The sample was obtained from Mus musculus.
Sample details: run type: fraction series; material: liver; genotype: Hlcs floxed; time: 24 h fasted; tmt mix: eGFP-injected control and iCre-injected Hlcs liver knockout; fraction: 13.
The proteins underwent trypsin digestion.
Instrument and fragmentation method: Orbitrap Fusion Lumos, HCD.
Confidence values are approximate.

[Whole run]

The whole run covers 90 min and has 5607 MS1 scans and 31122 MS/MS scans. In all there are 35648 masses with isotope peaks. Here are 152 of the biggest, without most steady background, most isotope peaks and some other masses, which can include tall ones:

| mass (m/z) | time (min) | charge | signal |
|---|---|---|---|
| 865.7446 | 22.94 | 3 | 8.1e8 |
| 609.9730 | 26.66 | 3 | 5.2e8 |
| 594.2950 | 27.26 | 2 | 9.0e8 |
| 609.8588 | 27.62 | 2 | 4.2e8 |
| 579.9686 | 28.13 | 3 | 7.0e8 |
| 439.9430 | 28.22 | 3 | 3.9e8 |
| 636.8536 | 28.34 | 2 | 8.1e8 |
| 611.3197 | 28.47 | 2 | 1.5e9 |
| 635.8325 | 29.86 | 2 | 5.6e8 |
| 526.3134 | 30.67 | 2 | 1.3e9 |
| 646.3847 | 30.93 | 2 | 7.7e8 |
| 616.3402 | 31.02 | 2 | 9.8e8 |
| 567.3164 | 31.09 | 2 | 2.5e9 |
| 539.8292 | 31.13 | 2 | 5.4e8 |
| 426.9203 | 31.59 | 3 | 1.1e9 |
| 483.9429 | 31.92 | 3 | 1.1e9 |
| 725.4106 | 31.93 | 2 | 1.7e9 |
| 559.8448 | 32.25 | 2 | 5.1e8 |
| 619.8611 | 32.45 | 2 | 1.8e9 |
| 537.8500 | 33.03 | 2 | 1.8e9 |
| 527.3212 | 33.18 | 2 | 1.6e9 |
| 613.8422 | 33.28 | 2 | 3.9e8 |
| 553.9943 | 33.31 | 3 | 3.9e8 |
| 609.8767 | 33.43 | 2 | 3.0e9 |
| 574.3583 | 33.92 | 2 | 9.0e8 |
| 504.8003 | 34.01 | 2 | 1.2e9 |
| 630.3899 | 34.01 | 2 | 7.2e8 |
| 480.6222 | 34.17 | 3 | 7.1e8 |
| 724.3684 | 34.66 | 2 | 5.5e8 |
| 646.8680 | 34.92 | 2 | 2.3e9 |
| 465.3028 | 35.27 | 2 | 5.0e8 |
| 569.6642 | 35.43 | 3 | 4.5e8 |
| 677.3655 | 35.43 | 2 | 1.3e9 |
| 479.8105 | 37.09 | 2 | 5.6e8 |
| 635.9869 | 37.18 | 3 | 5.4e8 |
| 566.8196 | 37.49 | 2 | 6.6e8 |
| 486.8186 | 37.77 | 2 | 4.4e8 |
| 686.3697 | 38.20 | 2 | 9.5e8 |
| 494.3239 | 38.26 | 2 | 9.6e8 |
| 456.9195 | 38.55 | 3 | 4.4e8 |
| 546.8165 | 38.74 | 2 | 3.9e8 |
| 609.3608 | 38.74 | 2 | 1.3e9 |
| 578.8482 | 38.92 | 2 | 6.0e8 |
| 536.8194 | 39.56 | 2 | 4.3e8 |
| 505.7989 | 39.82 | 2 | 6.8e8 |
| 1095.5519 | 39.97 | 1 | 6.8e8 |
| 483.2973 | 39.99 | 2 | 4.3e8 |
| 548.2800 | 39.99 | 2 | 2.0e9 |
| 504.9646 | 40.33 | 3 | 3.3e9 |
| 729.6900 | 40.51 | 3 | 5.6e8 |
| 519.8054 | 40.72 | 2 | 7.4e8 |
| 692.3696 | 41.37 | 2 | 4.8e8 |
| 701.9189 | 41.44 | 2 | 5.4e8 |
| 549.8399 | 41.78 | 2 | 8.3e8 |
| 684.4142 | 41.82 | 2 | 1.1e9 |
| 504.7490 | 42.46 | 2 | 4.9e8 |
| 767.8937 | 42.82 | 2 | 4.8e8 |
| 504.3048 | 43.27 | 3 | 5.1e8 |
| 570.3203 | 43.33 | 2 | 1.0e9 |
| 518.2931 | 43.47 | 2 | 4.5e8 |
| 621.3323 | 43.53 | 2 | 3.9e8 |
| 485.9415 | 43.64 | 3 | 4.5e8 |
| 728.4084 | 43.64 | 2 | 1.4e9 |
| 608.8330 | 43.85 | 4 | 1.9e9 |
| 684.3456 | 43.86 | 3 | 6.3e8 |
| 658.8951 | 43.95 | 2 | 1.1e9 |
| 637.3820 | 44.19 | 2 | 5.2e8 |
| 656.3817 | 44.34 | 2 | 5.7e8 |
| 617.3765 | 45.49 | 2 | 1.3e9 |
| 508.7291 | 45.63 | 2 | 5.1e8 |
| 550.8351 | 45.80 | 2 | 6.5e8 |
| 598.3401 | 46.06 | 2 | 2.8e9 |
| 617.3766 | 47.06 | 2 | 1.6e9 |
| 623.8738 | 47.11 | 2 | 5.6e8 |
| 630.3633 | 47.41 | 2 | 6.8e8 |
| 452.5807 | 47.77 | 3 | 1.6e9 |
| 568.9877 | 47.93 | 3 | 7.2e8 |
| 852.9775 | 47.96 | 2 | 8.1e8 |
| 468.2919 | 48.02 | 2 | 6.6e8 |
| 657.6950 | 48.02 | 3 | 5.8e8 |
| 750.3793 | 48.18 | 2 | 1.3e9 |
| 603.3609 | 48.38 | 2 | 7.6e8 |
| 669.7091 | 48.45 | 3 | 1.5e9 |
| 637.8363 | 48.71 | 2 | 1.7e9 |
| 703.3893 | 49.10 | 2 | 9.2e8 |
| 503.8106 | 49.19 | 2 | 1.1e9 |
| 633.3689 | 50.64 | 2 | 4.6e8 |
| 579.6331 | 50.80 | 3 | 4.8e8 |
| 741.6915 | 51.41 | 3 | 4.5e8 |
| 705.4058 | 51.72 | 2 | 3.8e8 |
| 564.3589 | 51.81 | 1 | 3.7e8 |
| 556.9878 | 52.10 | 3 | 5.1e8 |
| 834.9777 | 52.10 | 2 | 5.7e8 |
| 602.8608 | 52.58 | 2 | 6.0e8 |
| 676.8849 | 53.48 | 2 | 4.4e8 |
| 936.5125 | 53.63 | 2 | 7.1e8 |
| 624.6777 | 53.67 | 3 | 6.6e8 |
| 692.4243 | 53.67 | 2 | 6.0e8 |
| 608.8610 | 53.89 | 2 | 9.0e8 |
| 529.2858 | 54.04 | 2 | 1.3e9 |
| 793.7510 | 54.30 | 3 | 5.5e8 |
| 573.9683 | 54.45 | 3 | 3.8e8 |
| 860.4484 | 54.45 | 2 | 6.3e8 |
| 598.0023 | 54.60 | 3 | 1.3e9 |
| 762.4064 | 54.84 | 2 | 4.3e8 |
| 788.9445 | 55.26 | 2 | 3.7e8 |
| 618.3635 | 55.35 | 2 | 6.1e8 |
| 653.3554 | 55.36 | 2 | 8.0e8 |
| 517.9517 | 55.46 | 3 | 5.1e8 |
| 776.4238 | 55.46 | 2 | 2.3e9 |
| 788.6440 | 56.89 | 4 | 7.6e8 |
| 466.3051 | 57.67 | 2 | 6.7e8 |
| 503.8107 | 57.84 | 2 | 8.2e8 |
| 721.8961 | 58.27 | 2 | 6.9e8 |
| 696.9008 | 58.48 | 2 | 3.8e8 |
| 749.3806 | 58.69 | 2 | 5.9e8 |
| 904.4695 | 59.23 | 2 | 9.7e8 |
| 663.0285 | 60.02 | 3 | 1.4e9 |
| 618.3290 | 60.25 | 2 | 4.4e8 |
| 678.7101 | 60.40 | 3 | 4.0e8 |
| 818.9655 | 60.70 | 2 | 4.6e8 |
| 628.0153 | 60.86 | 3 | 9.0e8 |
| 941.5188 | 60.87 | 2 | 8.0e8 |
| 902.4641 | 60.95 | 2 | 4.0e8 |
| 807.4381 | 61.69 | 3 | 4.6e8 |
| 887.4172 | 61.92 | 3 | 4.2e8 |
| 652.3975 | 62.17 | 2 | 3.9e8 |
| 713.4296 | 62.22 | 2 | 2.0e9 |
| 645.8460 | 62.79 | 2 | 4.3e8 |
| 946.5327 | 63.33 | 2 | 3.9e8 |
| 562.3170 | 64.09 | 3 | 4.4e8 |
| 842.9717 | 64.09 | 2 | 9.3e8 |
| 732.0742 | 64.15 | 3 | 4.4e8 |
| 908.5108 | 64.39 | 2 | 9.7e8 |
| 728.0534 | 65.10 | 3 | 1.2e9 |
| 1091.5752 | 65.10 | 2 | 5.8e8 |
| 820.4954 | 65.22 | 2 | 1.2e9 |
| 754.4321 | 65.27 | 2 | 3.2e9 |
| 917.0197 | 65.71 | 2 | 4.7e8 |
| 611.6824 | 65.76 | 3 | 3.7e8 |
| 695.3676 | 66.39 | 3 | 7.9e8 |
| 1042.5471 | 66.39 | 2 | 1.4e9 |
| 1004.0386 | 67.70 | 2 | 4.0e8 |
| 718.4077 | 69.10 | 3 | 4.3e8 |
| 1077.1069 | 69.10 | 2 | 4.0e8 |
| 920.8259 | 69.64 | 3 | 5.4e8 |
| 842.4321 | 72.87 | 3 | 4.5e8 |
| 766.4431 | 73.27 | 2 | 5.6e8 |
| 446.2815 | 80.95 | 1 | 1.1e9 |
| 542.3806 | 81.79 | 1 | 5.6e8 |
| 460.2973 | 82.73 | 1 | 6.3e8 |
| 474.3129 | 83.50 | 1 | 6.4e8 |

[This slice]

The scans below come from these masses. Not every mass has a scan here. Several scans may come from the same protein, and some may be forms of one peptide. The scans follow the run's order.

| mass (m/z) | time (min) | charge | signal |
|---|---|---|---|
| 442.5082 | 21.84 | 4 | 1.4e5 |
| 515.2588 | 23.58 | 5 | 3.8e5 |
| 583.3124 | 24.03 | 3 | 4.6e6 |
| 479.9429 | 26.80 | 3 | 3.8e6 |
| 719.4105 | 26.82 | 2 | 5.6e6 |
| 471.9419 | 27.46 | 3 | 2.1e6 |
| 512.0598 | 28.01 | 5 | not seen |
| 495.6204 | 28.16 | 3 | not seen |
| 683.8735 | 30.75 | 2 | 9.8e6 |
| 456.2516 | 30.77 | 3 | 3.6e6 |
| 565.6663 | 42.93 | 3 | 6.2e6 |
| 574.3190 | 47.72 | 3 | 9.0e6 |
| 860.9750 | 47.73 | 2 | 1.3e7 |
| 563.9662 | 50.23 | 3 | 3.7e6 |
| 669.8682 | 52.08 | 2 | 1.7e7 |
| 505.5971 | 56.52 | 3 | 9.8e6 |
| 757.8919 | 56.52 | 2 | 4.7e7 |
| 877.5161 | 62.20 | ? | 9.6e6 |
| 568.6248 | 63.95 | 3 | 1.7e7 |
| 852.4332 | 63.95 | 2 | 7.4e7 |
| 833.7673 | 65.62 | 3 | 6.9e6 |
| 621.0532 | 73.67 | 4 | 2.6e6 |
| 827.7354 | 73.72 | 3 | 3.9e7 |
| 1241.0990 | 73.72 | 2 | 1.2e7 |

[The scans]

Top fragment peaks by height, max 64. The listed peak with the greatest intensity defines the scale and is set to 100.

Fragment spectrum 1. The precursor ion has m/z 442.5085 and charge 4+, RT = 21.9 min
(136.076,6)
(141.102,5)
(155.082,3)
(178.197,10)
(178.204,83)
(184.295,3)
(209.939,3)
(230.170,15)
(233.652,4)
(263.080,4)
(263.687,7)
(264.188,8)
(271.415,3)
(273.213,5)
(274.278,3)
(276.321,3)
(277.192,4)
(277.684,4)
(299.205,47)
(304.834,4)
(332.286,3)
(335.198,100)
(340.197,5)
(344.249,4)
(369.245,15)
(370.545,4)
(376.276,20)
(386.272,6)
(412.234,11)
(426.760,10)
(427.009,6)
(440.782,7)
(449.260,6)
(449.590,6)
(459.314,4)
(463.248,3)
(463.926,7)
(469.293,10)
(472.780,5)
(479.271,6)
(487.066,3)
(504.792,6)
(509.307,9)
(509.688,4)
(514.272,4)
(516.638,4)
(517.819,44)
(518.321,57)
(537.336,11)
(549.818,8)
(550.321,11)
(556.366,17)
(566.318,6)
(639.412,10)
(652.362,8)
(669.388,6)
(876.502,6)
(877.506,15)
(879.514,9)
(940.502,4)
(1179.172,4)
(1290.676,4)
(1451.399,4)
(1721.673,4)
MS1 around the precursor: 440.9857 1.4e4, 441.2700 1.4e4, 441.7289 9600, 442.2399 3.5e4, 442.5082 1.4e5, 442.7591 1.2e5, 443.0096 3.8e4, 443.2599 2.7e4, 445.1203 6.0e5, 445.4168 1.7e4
Peptide: (tmt)-RPADPGPARPM(ox)K(tmt)
Probability correct: 0.90
From: Prolyl 3-hydroxylase OGFOD1 (Ogfod1, Q3U0K8)
Peak identities: intact tag = 230.17 | b2-NH3^2+ = 233.65 | b3^2+ = 277.68 | b4^2+ = 335.20 | y1 = 376.28 | b1 = 386.27 | b6^2+ = 412.23 | y6-CH4SO^2+ = 440.78 | y2-CH4SO = 459.31 | y6^2+ = 472.78 | int. PGPAR = 479.27 | y8-CH4SO^2+ = 517.82 | y8-CH4SO^2+ M+1 = 518.32 | b3-NH3 = 537.34 | y8^2+ = 549.82 | y3-CH4SO = 556.37 | b4-NH3 = 652.36 | b4 = 669.39

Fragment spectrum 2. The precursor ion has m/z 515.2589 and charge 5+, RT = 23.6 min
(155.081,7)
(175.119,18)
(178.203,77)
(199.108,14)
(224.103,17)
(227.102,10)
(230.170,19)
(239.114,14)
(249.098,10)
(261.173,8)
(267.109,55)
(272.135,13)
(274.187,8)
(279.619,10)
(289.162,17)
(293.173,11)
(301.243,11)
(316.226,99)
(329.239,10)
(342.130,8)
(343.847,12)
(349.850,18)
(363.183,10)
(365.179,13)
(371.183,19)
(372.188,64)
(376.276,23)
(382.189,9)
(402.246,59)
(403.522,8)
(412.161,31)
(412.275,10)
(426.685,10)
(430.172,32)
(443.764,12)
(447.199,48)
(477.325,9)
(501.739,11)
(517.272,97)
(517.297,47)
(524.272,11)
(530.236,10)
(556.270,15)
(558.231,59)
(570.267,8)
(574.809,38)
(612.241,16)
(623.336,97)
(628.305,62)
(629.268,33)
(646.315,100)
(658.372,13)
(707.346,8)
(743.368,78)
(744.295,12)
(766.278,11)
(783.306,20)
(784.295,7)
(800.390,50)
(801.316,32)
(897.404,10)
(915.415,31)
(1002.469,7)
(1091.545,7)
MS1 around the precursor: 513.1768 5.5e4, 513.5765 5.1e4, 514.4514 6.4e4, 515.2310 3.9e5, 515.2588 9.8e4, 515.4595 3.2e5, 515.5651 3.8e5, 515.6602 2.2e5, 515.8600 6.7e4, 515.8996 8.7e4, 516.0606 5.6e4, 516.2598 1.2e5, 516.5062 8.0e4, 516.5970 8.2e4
Peptide: (tmt)-VM(ox)HTQC(cam)HSTPDSAEDVRK(tmt)
Probability correct: 0.90
From: Alpha-2-HS-glycoprotein (Ahsg, P29699)
Peak identities: intact tag = 230.17 | a1 = 301.24 | y3^2+ = 316.23 | b1 = 329.24 | y1 = 376.28 | b2-CH4SO = 412.28 | b6^2+ = 501.74 | y7^2+ = 517.30 | y12^3+ = 524.27 | b7^2+ = 570.27 | y8^2+ = 574.81 | y9^2+ = 623.34 | b6 = 1002.47

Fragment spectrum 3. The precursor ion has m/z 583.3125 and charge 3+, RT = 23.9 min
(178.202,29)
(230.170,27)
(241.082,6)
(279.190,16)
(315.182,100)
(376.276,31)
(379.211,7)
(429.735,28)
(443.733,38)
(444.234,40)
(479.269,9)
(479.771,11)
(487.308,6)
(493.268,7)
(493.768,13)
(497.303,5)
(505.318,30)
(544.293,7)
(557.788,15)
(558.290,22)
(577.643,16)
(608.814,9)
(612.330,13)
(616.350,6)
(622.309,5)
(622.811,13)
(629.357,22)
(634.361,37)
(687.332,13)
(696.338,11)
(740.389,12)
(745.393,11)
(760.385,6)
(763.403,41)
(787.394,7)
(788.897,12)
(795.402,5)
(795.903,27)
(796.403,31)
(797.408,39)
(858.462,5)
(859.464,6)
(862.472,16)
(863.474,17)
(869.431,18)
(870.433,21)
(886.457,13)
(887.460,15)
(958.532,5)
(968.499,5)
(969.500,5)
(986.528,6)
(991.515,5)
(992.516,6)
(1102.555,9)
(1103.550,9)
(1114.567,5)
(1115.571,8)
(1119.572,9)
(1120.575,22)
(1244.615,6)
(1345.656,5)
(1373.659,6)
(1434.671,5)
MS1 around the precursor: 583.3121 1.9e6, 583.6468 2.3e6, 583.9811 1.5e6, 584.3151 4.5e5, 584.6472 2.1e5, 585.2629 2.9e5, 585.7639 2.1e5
Peptide: (tmt)-RQDQEVEEEK(tmt)
Probability correct: 0.99
From: Tubulin-specific chaperone C (Tbcc, Q8VCN9)
Peak identities: intact tag = 230.17 | b3^2+ = 315.18 | y1 = 376.28 | b4^2+ = 379.21 | b5^2+ = 443.73 | b5^2+ M+1 = 444.23 | y2-H2O = 487.31 | b6^2+ = 493.27 | b2-NH3 = 497.30 | y2 = 505.32 | b7^2+ = 557.79 | b3-NH3 = 612.33 | y3-H2O = 616.35 | b8^2+ = 622.31 | b3 = 629.36 | y3 = 634.36 | b4-NH3 = 740.39 | y4-H2O = 745.39 | y4 = 763.40 | a5 = 858.46 | y5 = 862.47 | y5 M+1 = 863.47 | b5-NH3 = 869.43 | b5 = 886.46 | b6-NH3 = 968.50 | b6-NH3 M+1 = 969.50 | y6 = 991.52 | y6 M+1 = 992.52 | y7-NH3 = 1102.56 | y7-NH3 M+1 = 1103.55 | b7 = 1114.57 | y7 = 1119.57

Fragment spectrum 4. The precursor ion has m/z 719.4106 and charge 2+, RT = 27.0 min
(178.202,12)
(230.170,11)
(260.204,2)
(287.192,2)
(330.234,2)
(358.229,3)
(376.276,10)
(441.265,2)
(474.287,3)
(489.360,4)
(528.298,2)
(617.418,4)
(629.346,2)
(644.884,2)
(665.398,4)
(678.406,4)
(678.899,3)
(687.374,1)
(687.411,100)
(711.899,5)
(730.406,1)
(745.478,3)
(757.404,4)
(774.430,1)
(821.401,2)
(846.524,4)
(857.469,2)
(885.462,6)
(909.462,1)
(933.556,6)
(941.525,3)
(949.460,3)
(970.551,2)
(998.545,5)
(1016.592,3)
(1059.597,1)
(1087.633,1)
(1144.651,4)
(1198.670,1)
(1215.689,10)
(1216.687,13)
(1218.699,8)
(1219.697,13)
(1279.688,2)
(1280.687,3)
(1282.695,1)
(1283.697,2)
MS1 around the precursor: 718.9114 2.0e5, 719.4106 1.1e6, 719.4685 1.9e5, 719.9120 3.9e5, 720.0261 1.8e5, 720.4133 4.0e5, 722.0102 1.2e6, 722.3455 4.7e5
Peptide: (tmt)-GAM(ox)STQQIK(tmt)
Probability correct: 0.90
From: Alanine--tRNA ligase, cytoplasmic (Aars1, Q8BGQ7)
Peak identities: intact tag = 230.17 | b1 = 287.19 | a2 = 330.23 | b2 = 358.23 | y1 = 376.28 | b3-CH4SO = 441.27 | y2 = 489.36 | b4-CH4SO = 528.30 | y3 = 617.42 | b5-CH4SO = 629.35 | prec-CH4SO^2+ = 687.41 | y4 = 745.48 | b6-CH4SO = 757.40 | b6 = 821.40 | y5 = 846.52 | b7-CH4SO = 885.46 | y6 = 933.56 | b7 = 949.46 | b8-CH4SO = 998.55 | y7-CH4SO = 1016.59 | y8-CH4SO = 1087.63

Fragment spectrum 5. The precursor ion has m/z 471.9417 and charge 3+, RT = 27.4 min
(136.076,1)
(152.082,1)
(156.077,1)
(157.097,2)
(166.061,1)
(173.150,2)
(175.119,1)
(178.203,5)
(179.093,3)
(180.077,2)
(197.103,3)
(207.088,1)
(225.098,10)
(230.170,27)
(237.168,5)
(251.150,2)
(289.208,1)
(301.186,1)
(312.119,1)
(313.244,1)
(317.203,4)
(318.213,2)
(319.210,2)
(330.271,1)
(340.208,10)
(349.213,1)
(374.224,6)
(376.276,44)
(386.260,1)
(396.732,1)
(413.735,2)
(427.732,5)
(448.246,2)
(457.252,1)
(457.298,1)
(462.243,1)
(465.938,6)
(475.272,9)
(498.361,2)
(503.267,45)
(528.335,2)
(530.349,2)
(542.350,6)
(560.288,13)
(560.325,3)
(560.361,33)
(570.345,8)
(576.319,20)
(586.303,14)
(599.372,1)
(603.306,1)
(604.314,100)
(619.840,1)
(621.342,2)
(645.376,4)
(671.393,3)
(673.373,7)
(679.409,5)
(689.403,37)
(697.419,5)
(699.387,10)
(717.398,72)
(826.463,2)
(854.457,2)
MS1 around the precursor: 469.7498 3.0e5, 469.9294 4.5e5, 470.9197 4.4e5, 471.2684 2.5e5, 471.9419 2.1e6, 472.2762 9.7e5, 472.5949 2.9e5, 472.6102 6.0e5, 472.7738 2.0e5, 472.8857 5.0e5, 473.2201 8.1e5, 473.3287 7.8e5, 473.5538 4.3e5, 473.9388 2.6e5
Peptide: (tmt)-SGETLHSPK(tmt)
Probability correct: 0.99
From: Alpha-2-HS-glycoprotein (Ahsg, P29699)
Peak identities: int. HS-CO = 197.10 | int. HS-H2O = 207.09 | int. HS = 225.10 | intact tag = 230.17 | y2^2+ = 237.17 | int. LH = 251.15 | a1 = 289.21 | b1 = 317.20 | y4-H2O^2+ = 340.21 | y4^2+ = 349.21 | b2 = 374.22 | y1 = 376.28 | b6^2+ = 427.73 | b7-H2O^2+ = 462.24 | prec-H2O^3+ = 465.94 | a3 = 475.27 | b3 = 503.27 | y3-H2O = 542.35 | y3 = 560.36 | a4 = 576.32 | b4-H2O = 586.30 | b4 = 604.31 | y4-H2O = 679.41 | a5 = 689.40 | y4 = 697.42 | b5-H2O = 699.39 | b5 = 717.40 | a6 = 826.46 | b6 = 854.46

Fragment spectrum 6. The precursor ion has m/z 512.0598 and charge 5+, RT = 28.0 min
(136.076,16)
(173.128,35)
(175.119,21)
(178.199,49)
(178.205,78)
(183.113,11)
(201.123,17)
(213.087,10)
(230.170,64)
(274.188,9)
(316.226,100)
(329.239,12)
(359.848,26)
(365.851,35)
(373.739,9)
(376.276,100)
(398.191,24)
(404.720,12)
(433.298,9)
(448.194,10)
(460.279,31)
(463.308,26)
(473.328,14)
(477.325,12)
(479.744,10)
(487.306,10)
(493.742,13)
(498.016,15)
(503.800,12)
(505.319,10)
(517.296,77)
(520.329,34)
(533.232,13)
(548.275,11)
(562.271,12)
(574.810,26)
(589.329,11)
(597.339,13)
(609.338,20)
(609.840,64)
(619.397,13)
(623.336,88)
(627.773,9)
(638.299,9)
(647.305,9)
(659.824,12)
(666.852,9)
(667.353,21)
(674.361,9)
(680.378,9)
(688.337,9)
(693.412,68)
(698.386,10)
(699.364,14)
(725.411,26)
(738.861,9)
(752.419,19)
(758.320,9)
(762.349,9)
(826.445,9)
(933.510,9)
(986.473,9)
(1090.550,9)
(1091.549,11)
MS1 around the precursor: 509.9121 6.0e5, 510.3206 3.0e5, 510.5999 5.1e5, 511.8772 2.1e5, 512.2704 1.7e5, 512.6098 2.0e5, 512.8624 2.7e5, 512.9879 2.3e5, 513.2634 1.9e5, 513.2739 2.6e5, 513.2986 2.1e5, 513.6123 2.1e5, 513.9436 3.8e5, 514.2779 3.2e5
Compared with scan 2, the neutral mass is about 16.00 Da lighter. Recurring here: that scan's b1, y1, y3^2+, y7^2+, y8^2+ and y9^2+. Shifted by that mass, divided by the ion's charge: scan 2's b6 to 986.47, b6^2+ to 493.74, b7^2+ to 562.27.
Peptide: (tmt)-VMHTQC(cam)HSTPDSAEDVRK(tmt)
Probability correct: 0.99
From: Alpha-2-HS-glycoprotein (Ahsg, P29699)
Peak identities: intact tag = 230.17 | y3^2+ = 316.23 | b1 = 329.24 | y4^2+ = 373.74 | y1 = 376.28 | b5-H2O^2+ = 404.72 | b2 = 460.28 | b6^2+ = 493.74 | y7^2+ = 517.30 | b7^2+ = 562.27 | y8^2+ = 574.81 | b3 = 597.34 | y9^2+ = 623.34 | b9-H2O^2+ = 647.31 | b4-H2O = 680.38 | b4 = 698.39 | b11^2+ = 762.35 | b5 = 826.45 | b6 = 986.47

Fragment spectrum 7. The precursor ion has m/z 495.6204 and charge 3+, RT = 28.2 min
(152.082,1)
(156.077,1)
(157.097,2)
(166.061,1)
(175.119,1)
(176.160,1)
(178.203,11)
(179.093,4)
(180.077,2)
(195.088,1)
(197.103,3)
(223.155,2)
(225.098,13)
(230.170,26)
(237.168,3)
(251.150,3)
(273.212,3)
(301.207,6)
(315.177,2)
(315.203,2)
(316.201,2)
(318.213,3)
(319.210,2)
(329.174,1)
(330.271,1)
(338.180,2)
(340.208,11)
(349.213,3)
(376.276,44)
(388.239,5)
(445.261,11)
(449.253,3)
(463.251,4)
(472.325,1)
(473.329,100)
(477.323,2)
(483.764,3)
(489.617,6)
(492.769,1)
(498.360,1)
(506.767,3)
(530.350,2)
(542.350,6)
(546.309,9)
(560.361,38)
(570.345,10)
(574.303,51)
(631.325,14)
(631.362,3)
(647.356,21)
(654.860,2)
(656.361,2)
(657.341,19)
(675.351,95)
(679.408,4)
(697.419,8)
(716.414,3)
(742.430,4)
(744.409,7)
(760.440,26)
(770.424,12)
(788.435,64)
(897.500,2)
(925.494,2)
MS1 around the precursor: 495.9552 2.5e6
Against scan 5, the neutral mass is about 71.04 Da heavier. The peaks in common include that scan's y1, y2^2+, y3, y4 and y4^2+. Shifted by that mass: that scan's b1 to 388.24 (b2 here), b2 to 445.26 (b3 here), b3 to 574.30 (b4 here), b4 to 675.35 (b5 here), b5 to 788.44 (b6 here).
Peptide: (tmt)-ASGETLHSPK(tmt)
Probability correct: 0.99
From: Alpha-2-HS-glycoprotein (Ahsg, P29699)
Peak identities: int. HS-CO = 197.10 | int. LH-CO = 223.16 | int. HS = 225.10 | intact tag = 230.17 | y2^2+ = 237.17 | int. LH = 251.15 | a1 = 273.21 | b1 = 301.21 | int. LHS = 338.18 | y4-H2O^2+ = 340.21 | y4^2+ = 349.21 | y1 = 376.28 | b2 = 388.24 | b3 = 445.26 | b7^2+ = 463.25 | y2 = 473.33 | prec-H2O^3+ = 489.62 | b8^2+ = 506.77 | y3-H2O = 542.35 | a4 = 546.31 | y3 = 560.36 | b4 = 574.30 | a5 = 647.36 | b5-H2O = 657.34 | b5 = 675.35 | y4-H2O = 679.41 | y4 = 697.42 | a6 = 760.44 | b6-H2O = 770.42 | b6 = 788.44 | a7 = 897.50 | b7 = 925.49

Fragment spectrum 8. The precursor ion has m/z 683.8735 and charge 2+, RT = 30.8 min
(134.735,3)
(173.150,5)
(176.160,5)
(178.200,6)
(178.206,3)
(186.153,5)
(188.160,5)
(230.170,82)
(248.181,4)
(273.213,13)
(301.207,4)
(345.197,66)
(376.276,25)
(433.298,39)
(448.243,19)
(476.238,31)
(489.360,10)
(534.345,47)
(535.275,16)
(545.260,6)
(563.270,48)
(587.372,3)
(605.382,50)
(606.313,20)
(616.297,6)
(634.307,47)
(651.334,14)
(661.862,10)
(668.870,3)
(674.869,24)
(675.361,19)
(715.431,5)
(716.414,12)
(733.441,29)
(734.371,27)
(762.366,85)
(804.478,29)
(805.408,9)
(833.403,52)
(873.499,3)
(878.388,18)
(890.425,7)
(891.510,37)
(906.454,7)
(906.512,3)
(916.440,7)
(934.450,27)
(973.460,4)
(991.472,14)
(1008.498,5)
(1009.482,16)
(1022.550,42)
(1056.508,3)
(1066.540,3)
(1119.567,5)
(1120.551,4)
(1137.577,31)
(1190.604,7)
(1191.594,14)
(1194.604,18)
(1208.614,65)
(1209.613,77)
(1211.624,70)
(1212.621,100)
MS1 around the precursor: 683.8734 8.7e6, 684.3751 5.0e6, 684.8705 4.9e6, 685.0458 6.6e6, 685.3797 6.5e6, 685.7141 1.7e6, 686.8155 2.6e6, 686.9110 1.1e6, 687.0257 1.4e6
Peptide: (tmt)-DMSAQATGK(tmt)
Probability correct: 0.99
From: Alanine--tRNA ligase, cytoplasmic (Aars1, Q8BGQ7)
Peak identities: intact tag = 230.17 | b1 = 345.20 | y1 = 376.28 | y2 = 433.30 | a2 = 448.24 | b2 = 476.24 | y3 = 534.35 | a3 = 535.28 | b3-H2O = 545.26 | b3 = 563.27 | y4-H2O = 587.37 | y4 = 605.38 | a4 = 606.31 | b4-H2O = 616.30 | b4 = 634.31 | prec-H2O^2+ = 674.87 | prec-NH3^2+ = 675.36 | y5-H2O = 715.43 | y5-NH3 = 716.41 | y5 = 733.44 | a5 = 734.37 | b5 = 762.37 | y6 = 804.48 | a6 = 805.41 | b6 = 833.40 | y7-H2O = 873.50 | y7 = 891.51 | a7 = 906.45 | b7-H2O = 916.44 | b7 = 934.45 | b8-H2O = 973.46 | b8 = 991.47 | y8 = 1022.55

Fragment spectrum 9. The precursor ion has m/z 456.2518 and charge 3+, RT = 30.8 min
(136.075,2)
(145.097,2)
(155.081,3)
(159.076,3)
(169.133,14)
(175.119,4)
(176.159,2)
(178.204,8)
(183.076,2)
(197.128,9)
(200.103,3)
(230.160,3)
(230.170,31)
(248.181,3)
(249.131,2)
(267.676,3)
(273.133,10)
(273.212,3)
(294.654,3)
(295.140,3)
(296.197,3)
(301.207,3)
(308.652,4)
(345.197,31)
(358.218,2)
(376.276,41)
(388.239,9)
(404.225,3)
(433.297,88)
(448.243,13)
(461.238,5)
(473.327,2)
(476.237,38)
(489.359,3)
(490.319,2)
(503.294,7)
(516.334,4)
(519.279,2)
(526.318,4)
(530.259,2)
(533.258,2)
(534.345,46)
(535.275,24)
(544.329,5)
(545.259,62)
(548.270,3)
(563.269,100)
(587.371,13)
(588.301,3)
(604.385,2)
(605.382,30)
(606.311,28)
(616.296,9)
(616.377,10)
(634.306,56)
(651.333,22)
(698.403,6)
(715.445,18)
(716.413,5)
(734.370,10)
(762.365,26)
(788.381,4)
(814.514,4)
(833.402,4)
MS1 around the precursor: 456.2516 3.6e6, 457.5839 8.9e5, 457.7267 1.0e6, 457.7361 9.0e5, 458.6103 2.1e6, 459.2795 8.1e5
Same neutral mass as scan 8, in a different charge state and at about the same time. The peaks in common include that scan's b3, b4, b5, b6, y1, y2, y3 and y4.
Peptide: (tmt)-DMSAQATGK(tmt)
Probability correct: 0.99
From: Alanine--tRNA ligase, cytoplasmic (Aars1, Q8BGQ7)
Peak identities: int. SA = 159.08 | int. AQ = 200.10 | intact tag = 230.17 | y3^2+ = 267.68 | b1 = 345.20 | y5-H2O^2+ = 358.22 | y1 = 376.28 | y2 = 433.30 | a2 = 448.24 | b2 = 476.24 | y3-H2O = 516.33 | y3 = 534.35 | a3 = 535.28 | b3-H2O = 545.26 | b3 = 563.27 | y4-H2O = 587.37 | y4 = 605.38 | a4 = 606.31 | b4-H2O = 616.30 | b4 = 634.31 | y5-NH3 = 716.41 | a5 = 734.37 | b5 = 762.37 | b6 = 833.40

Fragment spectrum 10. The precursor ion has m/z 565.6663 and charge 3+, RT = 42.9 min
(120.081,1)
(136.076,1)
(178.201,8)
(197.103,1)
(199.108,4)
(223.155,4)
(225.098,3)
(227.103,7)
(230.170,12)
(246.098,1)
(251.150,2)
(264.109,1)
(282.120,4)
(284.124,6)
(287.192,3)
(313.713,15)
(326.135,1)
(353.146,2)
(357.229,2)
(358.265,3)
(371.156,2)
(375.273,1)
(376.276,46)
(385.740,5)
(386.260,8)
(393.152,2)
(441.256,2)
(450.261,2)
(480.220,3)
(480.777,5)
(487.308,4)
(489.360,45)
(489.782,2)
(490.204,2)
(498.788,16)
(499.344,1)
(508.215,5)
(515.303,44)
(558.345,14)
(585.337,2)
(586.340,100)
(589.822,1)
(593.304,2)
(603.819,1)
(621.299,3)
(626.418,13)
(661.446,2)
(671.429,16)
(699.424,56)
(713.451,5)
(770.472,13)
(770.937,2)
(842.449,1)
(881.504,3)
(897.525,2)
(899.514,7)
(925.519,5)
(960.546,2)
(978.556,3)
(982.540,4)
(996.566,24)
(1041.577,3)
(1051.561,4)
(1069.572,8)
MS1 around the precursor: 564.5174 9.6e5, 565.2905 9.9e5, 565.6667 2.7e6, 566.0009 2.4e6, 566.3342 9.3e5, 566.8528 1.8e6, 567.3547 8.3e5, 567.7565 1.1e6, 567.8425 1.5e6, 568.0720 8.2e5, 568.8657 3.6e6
Peptide: (tmt)-GVEAIPEGSHIK(tmt)
Probability correct: 0.99
From: Mesoderm induction early response protein 1 (Mier1, Q5UAK0)
Peak identities: int. SH-CO = 197.10 | int. PE-CO = 199.11 | int. HI-CO = 223.16 | int. SH = 225.10 | int. PE = 227.10 | intact tag = 230.17 | int. HI = 251.15 | int. GSH-H2O = 264.11 | int. GSH = 282.12 | int. PEG = 284.12 | b1 = 287.19 | y3^2+ = 313.71 | y4^2+ = 357.23 | a2 = 358.27 | int. PEGS = 371.16 | y1 = 376.28 | y5^2+ = 385.74 | b2 = 386.26 | y6-H2O^2+ = 441.26 | y6^2+ = 450.26 | a3 = 487.31 | y2 = 489.36 | y7-H2O^2+ = 489.78 | y7^2+ = 498.79 | int. PEGSH = 508.22 | b3 = 515.30 | a4 = 558.35 | b4 = 586.34 | b10^2+ = 603.82 | int. PEGSHI = 621.30 | y3 = 626.42 | a5 = 671.43 | b5 = 699.42 | y4 = 713.45 | y5 = 770.47 | y6-H2O = 881.50 | a7 = 897.53 | y6 = 899.51 | b7 = 925.52 | y7-H2O = 978.56 | b8 = 982.54 | y7 = 996.57 | a9 = 1041.58 | b9-H2O = 1051.56 | b9 = 1069.57

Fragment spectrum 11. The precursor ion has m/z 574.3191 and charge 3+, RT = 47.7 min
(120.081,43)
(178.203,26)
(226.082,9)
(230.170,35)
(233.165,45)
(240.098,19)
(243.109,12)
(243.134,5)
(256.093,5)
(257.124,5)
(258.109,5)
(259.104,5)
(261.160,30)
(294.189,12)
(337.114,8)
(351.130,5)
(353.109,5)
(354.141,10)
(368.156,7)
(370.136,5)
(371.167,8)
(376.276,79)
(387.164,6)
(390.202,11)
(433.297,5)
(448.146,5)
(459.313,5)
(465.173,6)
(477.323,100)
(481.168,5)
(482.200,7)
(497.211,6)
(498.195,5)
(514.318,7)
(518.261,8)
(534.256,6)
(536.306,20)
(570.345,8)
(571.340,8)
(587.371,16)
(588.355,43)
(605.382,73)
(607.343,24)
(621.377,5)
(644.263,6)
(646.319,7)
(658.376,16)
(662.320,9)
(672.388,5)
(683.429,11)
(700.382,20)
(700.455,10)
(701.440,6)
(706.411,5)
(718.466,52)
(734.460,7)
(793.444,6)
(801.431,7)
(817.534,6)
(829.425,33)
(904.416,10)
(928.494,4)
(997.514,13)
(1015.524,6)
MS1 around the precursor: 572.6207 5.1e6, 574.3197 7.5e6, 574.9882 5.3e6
Peptide: (tmt)-NLGGEEVSVAC(cam)K(tmt)
Probability correct: 0.90
From: Alpha-2-HS-glycoprotein (Ahsg, P29699)
Peak identities: intact tag = 230.17 | y1 = 376.28 | b3 = 514.32 | y2 = 536.31 | b4 = 571.34 | y3 = 607.34 | a5 = 672.39 | b5 = 700.38 | y4 = 706.41 | y5 = 793.44 | a6 = 801.43 | b6 = 829.43 | b7 = 928.49 | b8-H2O = 997.51 | b8 = 1015.52

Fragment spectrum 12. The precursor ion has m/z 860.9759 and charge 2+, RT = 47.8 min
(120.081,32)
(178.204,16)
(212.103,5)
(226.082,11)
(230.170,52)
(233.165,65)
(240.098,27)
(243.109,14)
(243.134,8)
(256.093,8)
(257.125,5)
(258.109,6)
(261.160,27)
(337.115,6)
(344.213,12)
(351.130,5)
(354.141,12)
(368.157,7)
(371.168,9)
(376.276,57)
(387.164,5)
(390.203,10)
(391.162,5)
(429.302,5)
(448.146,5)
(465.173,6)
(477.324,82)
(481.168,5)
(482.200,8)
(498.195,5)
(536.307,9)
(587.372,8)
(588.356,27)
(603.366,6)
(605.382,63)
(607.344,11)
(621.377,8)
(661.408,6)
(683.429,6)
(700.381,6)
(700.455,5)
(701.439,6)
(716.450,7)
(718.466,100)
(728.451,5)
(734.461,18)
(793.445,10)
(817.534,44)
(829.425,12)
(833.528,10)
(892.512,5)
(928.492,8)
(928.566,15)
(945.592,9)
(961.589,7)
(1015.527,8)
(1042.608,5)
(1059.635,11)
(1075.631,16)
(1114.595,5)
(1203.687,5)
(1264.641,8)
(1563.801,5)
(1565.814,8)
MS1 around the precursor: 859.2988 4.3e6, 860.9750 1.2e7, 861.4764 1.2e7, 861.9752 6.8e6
The same neutral mass as scan 11, at another charge and at about the same time. Recurring here: scan 11's b5, b6, b7, b8, y1, y2, y3 and y5.
Peptide: (tmt)-NLGGEEVSVAC(cam)K(tmt)
Probability correct: 0.90
From: Alpha-2-HS-glycoprotein (Ahsg, P29699)
Peak identities: intact tag = 230.17 | b1 = 344.21 | y1 = 376.28 | a2 = 429.30 | y2 = 536.31 | y3 = 607.34 | b5 = 700.38 | y5 = 793.45 | b6 = 829.43 | y6 = 892.51 | b7 = 928.49 | b8 = 1015.53 | b9 = 1114.60 | y10 = 1264.64

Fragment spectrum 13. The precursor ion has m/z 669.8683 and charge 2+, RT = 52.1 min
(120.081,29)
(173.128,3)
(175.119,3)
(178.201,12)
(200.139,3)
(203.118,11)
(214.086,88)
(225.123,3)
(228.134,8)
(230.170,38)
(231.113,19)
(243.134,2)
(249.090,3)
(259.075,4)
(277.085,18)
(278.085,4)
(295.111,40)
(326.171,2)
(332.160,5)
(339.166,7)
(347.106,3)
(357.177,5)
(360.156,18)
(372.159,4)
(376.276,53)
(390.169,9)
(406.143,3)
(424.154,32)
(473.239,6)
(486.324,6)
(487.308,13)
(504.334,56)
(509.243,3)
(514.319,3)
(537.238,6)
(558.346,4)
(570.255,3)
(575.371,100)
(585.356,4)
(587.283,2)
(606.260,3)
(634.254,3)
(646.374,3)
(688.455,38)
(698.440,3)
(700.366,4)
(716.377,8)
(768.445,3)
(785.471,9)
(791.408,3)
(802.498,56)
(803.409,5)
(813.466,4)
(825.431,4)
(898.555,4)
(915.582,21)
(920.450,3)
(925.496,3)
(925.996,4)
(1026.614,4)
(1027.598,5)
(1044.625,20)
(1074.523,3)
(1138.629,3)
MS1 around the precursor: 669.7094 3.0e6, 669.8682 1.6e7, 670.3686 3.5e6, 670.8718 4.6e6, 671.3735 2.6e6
Peptide: FM(ox)ELNLAQK(tmt)
Probability correct: 0.99
From: Prefoldin subunit 3 (Vbp1, P61759)
Peak identities: immonium F = 120.08 | int. LN-CO = 200.14 | int. EL-H2O = 225.12 | int. LN = 228.13 | intact tag = 230.17 | b2-CH4SO = 231.11 | int. EL = 243.13 | int. M(ox)E-CO = 249.09 | int. M(ox)E-H2O = 259.08 | int. M(ox)E = 277.09 | b2 = 295.11 | int. ELN-H2O = 339.17 | int. ELN = 357.18 | b3-CH4SO = 360.16 | int. M(ox)EL-H2O = 372.16 | y1 = 376.28 | int. M(ox)EL = 390.17 | b3-H2O = 406.14 | b3 = 424.15 | b4-CH4SO = 473.24 | y2-H2O = 486.32 | y2-NH3 = 487.31 | y2 = 504.33 | a4 = 509.24 | b4 = 537.24 | y3-NH3 = 558.35 | y3 = 575.37 | b5-CH4SO = 587.28 | b5-NH3 = 634.25 | y4 = 688.46 | b6-CH4SO = 700.37 | y5-NH3 = 785.47 | y5 = 802.50 | y6-NH3 = 898.56 | y6 = 915.58 | y7-H2O = 1026.61 | y7-NH3 = 1027.60 | y7 = 1044.63

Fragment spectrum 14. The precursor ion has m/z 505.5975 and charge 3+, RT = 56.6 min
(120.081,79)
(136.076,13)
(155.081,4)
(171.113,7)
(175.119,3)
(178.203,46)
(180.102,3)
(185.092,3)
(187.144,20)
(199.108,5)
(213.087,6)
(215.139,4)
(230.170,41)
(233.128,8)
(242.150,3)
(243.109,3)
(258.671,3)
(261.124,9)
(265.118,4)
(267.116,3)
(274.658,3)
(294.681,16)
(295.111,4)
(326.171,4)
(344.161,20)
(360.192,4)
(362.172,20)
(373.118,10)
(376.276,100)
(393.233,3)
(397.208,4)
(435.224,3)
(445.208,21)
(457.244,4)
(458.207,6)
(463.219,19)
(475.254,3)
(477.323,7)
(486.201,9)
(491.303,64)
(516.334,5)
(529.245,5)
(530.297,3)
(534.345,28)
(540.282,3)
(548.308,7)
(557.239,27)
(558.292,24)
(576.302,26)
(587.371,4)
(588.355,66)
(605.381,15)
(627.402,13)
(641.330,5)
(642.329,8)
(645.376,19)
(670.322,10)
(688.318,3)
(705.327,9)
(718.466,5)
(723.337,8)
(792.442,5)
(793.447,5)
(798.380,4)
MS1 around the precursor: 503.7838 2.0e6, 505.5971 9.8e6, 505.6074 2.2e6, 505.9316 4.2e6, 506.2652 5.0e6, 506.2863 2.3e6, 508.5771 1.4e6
Peptide: TPYTIM(ox)FGPDK(tmt)
Probability correct: 0.99
From: Calnexin (Canx, P35564)
Peak identities: immonium F = 120.08 | immonium Y = 136.08 | int. GP = 155.08 | a2 = 171.11 | int. PD-CO = 185.09 | int. TI-CO = 187.14 | b2 = 199.11 | int. PD = 213.09 | int. TI = 215.14 | intact tag = 230.17 | int. PY-CO = 233.13 | int. PY = 261.12 | int. YT = 265.12 | int. M(ox)F-CO = 267.12 | y3^2+ = 294.68 | int. M(ox)F = 295.11 | b3-H2O = 344.16 | b3 = 362.17 | y1 = 376.28 | a4 = 435.22 | b4-H2O = 445.21 | b4 = 463.22 | int. PYTI = 475.25 | y2 = 491.30 | a5 = 548.31 | b5-H2O = 558.29 | b5 = 576.30 | y3 = 588.36 | y4 = 645.38 | b6-H2O = 705.33 | b6 = 723.34 | y5 = 792.44

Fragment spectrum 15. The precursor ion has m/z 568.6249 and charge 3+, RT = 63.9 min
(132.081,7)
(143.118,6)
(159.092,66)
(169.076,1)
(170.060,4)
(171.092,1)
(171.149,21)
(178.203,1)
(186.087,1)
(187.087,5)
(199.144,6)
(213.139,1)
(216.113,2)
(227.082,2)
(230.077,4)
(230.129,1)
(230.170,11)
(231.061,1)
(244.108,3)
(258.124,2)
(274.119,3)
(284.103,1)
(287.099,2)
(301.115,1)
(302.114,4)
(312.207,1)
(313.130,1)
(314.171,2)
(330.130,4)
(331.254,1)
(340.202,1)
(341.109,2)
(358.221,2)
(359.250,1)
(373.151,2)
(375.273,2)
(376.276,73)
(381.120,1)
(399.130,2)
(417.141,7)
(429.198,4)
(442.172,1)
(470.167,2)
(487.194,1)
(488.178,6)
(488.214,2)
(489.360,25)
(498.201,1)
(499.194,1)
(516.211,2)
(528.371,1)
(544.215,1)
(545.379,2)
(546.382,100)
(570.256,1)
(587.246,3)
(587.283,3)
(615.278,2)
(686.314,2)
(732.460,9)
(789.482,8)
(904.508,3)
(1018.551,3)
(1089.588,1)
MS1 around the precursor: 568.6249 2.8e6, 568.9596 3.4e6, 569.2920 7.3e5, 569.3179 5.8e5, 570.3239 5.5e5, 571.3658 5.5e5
Peptide: VVDDWANDGWGLK(tmt)
Probability correct: 0.99
From: Calnexin (Canx, P35564)
Peak identities: immonium W = 159.09 | a2 = 171.15 | int. AN = 186.09 | b2 = 199.14 | int. GW-CO = 216.11 | int. ND = 230.08 | int. WA-CO = 230.13 | intact tag = 230.17 | int. DD = 231.06 | int. GW = 244.11 | int. WA = 258.12 | int. DW-CO = 274.12 | int. NDG = 287.10 | int. AND = 301.12 | int. DW = 302.11 | b3 = 314.17 | int. VDD = 330.13 | y4-NH3^2+ = 358.22 | y1-NH3 = 359.25 | int. DWA = 373.15 | y1 = 376.28 | int. DDW = 417.14 | b4 = 429.20 | int. DWAN = 487.19 | int. DDWA = 488.18 | y2 = 489.36 | int. VDDW = 516.21 | y3-H2O = 528.37 | y3 = 546.38 | a5 = 587.28 | b5 = 615.28 | b6 = 686.31 | y4 = 732.46 | y5 = 789.48 | y6 = 904.51 | y7 = 1018.55 | y8 = 1089.59

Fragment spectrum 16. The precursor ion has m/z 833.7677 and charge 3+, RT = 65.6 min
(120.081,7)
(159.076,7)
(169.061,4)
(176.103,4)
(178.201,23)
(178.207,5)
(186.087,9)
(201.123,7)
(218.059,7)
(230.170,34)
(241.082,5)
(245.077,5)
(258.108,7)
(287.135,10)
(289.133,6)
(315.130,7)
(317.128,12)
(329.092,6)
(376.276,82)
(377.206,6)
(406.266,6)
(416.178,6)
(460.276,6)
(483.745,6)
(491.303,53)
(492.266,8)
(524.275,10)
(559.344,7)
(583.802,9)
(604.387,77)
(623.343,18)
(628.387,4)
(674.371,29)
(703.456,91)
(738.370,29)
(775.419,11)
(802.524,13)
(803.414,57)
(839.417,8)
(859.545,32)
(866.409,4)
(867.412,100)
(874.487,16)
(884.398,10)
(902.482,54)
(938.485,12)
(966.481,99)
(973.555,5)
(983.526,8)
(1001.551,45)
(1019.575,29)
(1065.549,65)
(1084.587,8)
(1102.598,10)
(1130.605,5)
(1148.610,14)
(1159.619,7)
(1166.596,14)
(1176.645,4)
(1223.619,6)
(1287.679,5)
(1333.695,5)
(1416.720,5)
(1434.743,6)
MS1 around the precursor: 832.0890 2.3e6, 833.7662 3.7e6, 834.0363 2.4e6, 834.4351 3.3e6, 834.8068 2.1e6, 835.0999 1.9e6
Peptide: (tmt)-M(ox)FVDEVVTGQEC(cam)GVVLDK(tmt)
Probability correct: 0.99
From: Alanine--tRNA ligase, cytoplasmic (Aars1, Q8BGQ7)
Peak identities: immonium F = 120.08 | int. TG = 159.08 | int. GQ = 186.09 | int. VT = 201.12 | int. C(cam)G = 218.06 | intact tag = 230.17 | int. DE = 245.08 | int. QE = 258.11 | int. TGQ = 287.14 | int. GQE = 315.13 | int. C(cam)GV = 317.13 | y1 = 376.28 | b1 = 377.21 | int. TGQE = 416.18 | b2-CH4SO = 460.28 | y2 = 491.30 | b2 = 524.28 | b3-CH4SO = 559.34 | y3 = 604.39 | b3 = 623.34 | b4-CH4SO = 674.37 | y4 = 703.46 | b4 = 738.37 | y5 = 802.52 | b5-CH4SO = 803.41 | a5 = 839.42 | y6 = 859.55 | b5 = 867.41 | b6-CH4SO = 902.48 | a6 = 938.49 | b6 = 966.48 | b7-CH4SO = 1001.55 | y7 = 1019.58 | b7 = 1065.55 | b8-CH4SO = 1102.60 | y8-H2O = 1130.61 | y8 = 1148.61 | b9-CH4SO = 1159.62 | b8 = 1166.60 | b9 = 1223.62 | b10-CH4SO = 1287.68 | y10 = 1333.70 | b11-CH4SO = 1416.72 | y11 = 1434.74

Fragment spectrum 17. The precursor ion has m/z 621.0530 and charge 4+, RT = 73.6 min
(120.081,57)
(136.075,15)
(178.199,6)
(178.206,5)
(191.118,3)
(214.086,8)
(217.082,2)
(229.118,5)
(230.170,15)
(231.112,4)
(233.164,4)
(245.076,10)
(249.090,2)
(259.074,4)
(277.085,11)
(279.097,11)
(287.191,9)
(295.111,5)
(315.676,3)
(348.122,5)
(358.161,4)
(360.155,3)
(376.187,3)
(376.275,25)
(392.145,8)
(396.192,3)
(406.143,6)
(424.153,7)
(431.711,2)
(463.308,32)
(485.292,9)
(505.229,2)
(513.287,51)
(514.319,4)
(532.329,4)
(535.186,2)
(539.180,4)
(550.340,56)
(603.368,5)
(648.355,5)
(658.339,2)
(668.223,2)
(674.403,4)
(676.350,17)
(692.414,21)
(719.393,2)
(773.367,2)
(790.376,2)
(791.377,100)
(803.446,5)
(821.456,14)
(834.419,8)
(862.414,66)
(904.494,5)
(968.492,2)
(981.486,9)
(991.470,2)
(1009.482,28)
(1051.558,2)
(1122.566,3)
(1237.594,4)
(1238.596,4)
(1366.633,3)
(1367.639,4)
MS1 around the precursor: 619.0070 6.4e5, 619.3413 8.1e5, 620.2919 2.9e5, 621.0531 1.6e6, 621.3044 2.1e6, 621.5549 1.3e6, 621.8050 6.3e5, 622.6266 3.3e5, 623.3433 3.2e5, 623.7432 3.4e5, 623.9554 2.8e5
Peptide: (tmt)-GPEYDAFLDEFM(ox)EAASSK(tmt)
Probability correct: 0.99
From: NADP-dependent malic enzyme (Me1, P06801)
Peak identities: immonium F = 120.08 | immonium Y = 136.08 | int. DE-CO = 217.08 | int. LD = 229.12 | intact tag = 230.17 | int. DE = 245.08 | int. M(ox)E-CO = 249.09 | int. M(ox)E-H2O = 259.07 | int. M(ox)E = 277.09 | int. YD = 279.10 | b1 = 287.19 | int. FM(ox) = 295.11 | int. M(ox)EA = 348.12 | int. LDE = 358.16 | int. FLD = 376.19 | y1 = 376.28 | int. DEF = 392.15 | int. EFM(ox)-H2O = 406.14 | int. EFM(ox) = 424.15 | y2 = 463.31 | a3 = 485.29 | int. FLDE = 505.23 | b3 = 513.29 | y3-H2O = 532.33 | int. DEFM(ox) = 539.18 | y3 = 550.34 | y4-H2O = 603.37 | a4 = 648.36 | b4-H2O = 658.34 | y5-H2O = 674.40 | b4 = 676.35 | y5 = 692.41 | b5-H2O = 773.37 | b5 = 791.38 | y6-H2O = 803.45 | y6 = 821.46 | a6 = 834.42 | b6 = 862.41 | y7-CH4SO = 904.49 | y7 = 968.49 | a7 = 981.49 | b7-H2O = 991.47 | b7 = 1009.48 | y8-CH4SO = 1051.56 | b8 = 1122.57 | b9 = 1237.59 | b9 M+1 = 1238.60 | b10 = 1366.63 | b10 M+1 = 1367.64

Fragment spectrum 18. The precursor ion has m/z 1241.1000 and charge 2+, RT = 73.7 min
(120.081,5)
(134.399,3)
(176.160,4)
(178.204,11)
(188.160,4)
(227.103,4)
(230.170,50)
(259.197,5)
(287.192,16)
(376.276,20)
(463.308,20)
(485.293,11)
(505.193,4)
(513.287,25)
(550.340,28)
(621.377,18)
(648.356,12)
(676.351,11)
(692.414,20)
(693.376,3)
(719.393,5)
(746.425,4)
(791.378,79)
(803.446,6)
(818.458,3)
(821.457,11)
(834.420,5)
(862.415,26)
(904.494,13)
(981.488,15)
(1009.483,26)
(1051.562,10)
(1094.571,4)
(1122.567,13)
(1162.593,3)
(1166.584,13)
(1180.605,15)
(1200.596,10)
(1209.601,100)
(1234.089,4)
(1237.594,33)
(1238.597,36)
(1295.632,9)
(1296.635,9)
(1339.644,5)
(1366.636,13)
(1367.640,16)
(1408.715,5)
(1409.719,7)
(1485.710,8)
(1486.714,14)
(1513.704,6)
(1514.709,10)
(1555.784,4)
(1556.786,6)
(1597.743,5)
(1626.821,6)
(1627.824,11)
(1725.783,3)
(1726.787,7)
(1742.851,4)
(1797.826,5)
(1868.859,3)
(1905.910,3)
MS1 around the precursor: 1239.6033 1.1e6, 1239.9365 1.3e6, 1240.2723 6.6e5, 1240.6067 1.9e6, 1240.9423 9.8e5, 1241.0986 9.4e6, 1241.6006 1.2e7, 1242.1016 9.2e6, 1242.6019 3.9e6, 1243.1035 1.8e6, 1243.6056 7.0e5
The same neutral mass as scan 17, at another charge and at about the same time. The peaks in common include scan 17's b8, b9, b10, y1, y2, y3, y5 and y6.
Peptide: (tmt)-GPEYDAFLDEFM(ox)EAASSK(tmt)
Probability correct: 0.99
From: NADP-dependent malic enzyme (Me1, P06801)
Peak identities: immonium F = 120.08 | int. PE = 227.10 | intact tag = 230.17 | a1 = 259.20 | b1 = 287.19 | y1 = 376.28 | y2 = 463.31 | a3 = 485.29 | int. PEYD = 505.19 | b3 = 513.29 | y3 = 550.34 | y4 = 621.38 | a4 = 648.36 | b4 = 676.35 | y5 = 692.41 | b5 = 791.38 | y6-H2O = 803.45 | y6 = 821.46 | a6 = 834.42 | b6 = 862.42 | y7-CH4SO = 904.49 | a7 = 981.49 | b7 = 1009.48 | y8-CH4SO = 1051.56 | a8 = 1094.57 | b8 = 1122.57 | y9-CH4SO = 1180.61 | a9 = 1209.60 | b9 = 1237.59 | b9 M+1 = 1238.60 | y10-CH4SO = 1295.63 | y10-CH4SO M+1 = 1296.64 | b10 = 1366.64 | b10 M+1 = 1367.64 | y11-CH4SO = 1408.72 | y11-CH4SO M+1 = 1409.72 | a11 = 1485.71 | b11 = 1513.70 | b11 M+1 = 1514.71 | y12-CH4SO = 1555.78 | y12-CH4SO M+1 = 1556.79 | y13-CH4SO = 1626.82 | y13-CH4SO M+1 = 1627.82 | b13-CH4SO = 1725.78

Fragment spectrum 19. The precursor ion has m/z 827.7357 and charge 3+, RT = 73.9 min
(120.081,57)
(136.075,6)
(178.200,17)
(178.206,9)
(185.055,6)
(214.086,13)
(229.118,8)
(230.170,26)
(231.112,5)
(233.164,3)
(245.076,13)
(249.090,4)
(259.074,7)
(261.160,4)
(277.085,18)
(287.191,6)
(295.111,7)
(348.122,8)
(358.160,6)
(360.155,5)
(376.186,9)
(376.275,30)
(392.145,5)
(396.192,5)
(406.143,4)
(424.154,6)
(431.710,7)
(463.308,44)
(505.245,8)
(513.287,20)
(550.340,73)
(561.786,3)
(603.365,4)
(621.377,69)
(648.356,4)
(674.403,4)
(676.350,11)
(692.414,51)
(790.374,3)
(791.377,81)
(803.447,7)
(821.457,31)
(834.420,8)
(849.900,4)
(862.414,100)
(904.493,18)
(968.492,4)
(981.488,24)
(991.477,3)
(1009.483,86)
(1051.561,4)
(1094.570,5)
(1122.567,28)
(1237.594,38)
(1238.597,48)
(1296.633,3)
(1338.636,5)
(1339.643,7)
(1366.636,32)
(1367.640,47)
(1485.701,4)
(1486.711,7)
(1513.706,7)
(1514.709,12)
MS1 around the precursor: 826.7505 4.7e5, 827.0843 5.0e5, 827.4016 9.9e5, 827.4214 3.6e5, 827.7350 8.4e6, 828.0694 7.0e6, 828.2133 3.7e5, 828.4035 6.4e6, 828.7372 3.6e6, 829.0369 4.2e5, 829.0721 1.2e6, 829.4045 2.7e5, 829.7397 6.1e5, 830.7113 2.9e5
The same neutral mass as scan 18, at another charge and at about the same time. Recurring here: that scan's b10, b11, y1, y2, y3, y4, y5 and y6.
Peptide: (tmt)-GPEYDAFLDEFM(ox)EAASSK(tmt)
Probability correct: 0.99
From: NADP-dependent malic enzyme (Me1, P06801)
Peak identities: immonium F = 120.08 | immonium Y = 136.08 | int. LD = 229.12 | intact tag = 230.17 | int. FL-CO = 233.16 | int. DE = 245.08 | int. M(ox)E-CO = 249.09 | int. M(ox)E-H2O = 259.07 | int. FL = 261.16 | int. M(ox)E = 277.09 | b1 = 287.19 | int. FM(ox) = 295.11 | int. M(ox)EA = 348.12 | int. LDE = 358.16 | int. FLD = 376.19 | y1 = 376.28 | int. DEF = 392.15 | int. EFM(ox)-H2O = 406.14 | int. EFM(ox) = 424.15 | y2 = 463.31 | b3 = 513.29 | y3 = 550.34 | y4-H2O = 603.37 | y4 = 621.38 | a4 = 648.36 | y5-H2O = 674.40 | b4 = 676.35 | y5 = 692.41 | b5 = 791.38 | y6-H2O = 803.45 | y6 = 821.46 | a6 = 834.42 | b6 = 862.41 | y7-CH4SO = 904.49 | y7 = 968.49 | a7 = 981.49 | b7-H2O = 991.48 | b7 = 1009.48 | y8-CH4SO = 1051.56 | a8 = 1094.57 | b8 = 1122.57 | b9 = 1237.59 | b9 M+1 = 1238.60 | a10 = 1338.64 | a10 M+1 = 1339.64 | b10 = 1366.64 | b10 M+1 = 1367.64 | a11 = 1485.70 | a11 M+1 = 1486.71 | b11 = 1513.71 | b11 M+1 = 1514.71

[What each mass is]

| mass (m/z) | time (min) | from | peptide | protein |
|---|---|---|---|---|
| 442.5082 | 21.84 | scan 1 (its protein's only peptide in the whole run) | (tmt)-RPADPGPARPM(ox)K(tmt) | Ogfod1 (rests on one peptide) |
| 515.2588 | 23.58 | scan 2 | (tmt)-VM(ox)HTQC(cam)HSTPDSAEDVRK(tmt) | Ahsg |
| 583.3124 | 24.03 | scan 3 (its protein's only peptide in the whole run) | (tmt)-RQDQEVEEEK(tmt) | Tbcc (rests on one peptide) |
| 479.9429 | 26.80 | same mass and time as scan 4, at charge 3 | (tmt)-GAM(ox)STQQIK(tmt) | Aars1 |
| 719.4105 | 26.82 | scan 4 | (tmt)-GAM(ox)STQQIK(tmt) | Aars1 |
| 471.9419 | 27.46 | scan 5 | (tmt)-SGETLHSPK(tmt) | Ahsg |
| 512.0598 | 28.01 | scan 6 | (tmt)-VMHTQC(cam)HSTPDSAEDVRK(tmt) | Ahsg |
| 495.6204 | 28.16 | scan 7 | (tmt)-ASGETLHSPK(tmt) | Ahsg |
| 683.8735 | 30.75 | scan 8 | (tmt)-DMSAQATGK(tmt) | Aars1 |
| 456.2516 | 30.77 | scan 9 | (tmt)-DMSAQATGK(tmt) | Aars1 |
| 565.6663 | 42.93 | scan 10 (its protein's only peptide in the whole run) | (tmt)-GVEAIPEGSHIK(tmt) | Mier1 (rests on one peptide) |
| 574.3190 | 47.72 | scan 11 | (tmt)-NLGGEEVSVAC(cam)K(tmt) | Ahsg |
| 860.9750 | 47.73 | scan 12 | (tmt)-NLGGEEVSVAC(cam)K(tmt) | Ahsg |
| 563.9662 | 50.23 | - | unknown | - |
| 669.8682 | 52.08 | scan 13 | FM(ox)ELNLAQK(tmt) | Vbp1 |
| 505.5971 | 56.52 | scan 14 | TPYTIM(ox)FGPDK(tmt) | Canx |
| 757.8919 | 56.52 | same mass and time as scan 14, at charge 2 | TPYTIM(ox)FGPDK(tmt) | Canx |
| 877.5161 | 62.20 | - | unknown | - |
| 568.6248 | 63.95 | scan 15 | VVDDWANDGWGLK(tmt) | Canx |
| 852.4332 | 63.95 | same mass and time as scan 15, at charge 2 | VVDDWANDGWGLK(tmt) | Canx |
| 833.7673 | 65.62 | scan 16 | (tmt)-M(ox)FVDEVVTGQEC(cam)GVVLDK(tmt) | Aars1 |
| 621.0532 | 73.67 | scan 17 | (tmt)-GPEYDAFLDEFM(ox)EAASSK(tmt) | Me1 |
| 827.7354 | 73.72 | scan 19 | (tmt)-GPEYDAFLDEFM(ox)EAASSK(tmt) | Me1 |
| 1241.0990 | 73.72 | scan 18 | (tmt)-GPEYDAFLDEFM(ox)EAASSK(tmt) | Me1 |

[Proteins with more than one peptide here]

- Scans 2, 5, 6, 7, 11 and 12: 4 peptides of Alpha-2-HS-glycoprotein (Ahsg, P29699). These scans cover residues 127-144, 237-248 and 313-322 of its 345 residues.
- Scans 4, 8, 9 and 16: 3 peptides of Alanine--tRNA ligase, cytoplasmic (Aars1, Q8BGQ7). These scans cover residues 514-531, 642-650 and 935-943 of its 968 residues.
- Scans 14 and 15: 2 peptides of Calnexin (Canx, P35564). These scans cover residues 184-194 and 447-459 of its 591 residues.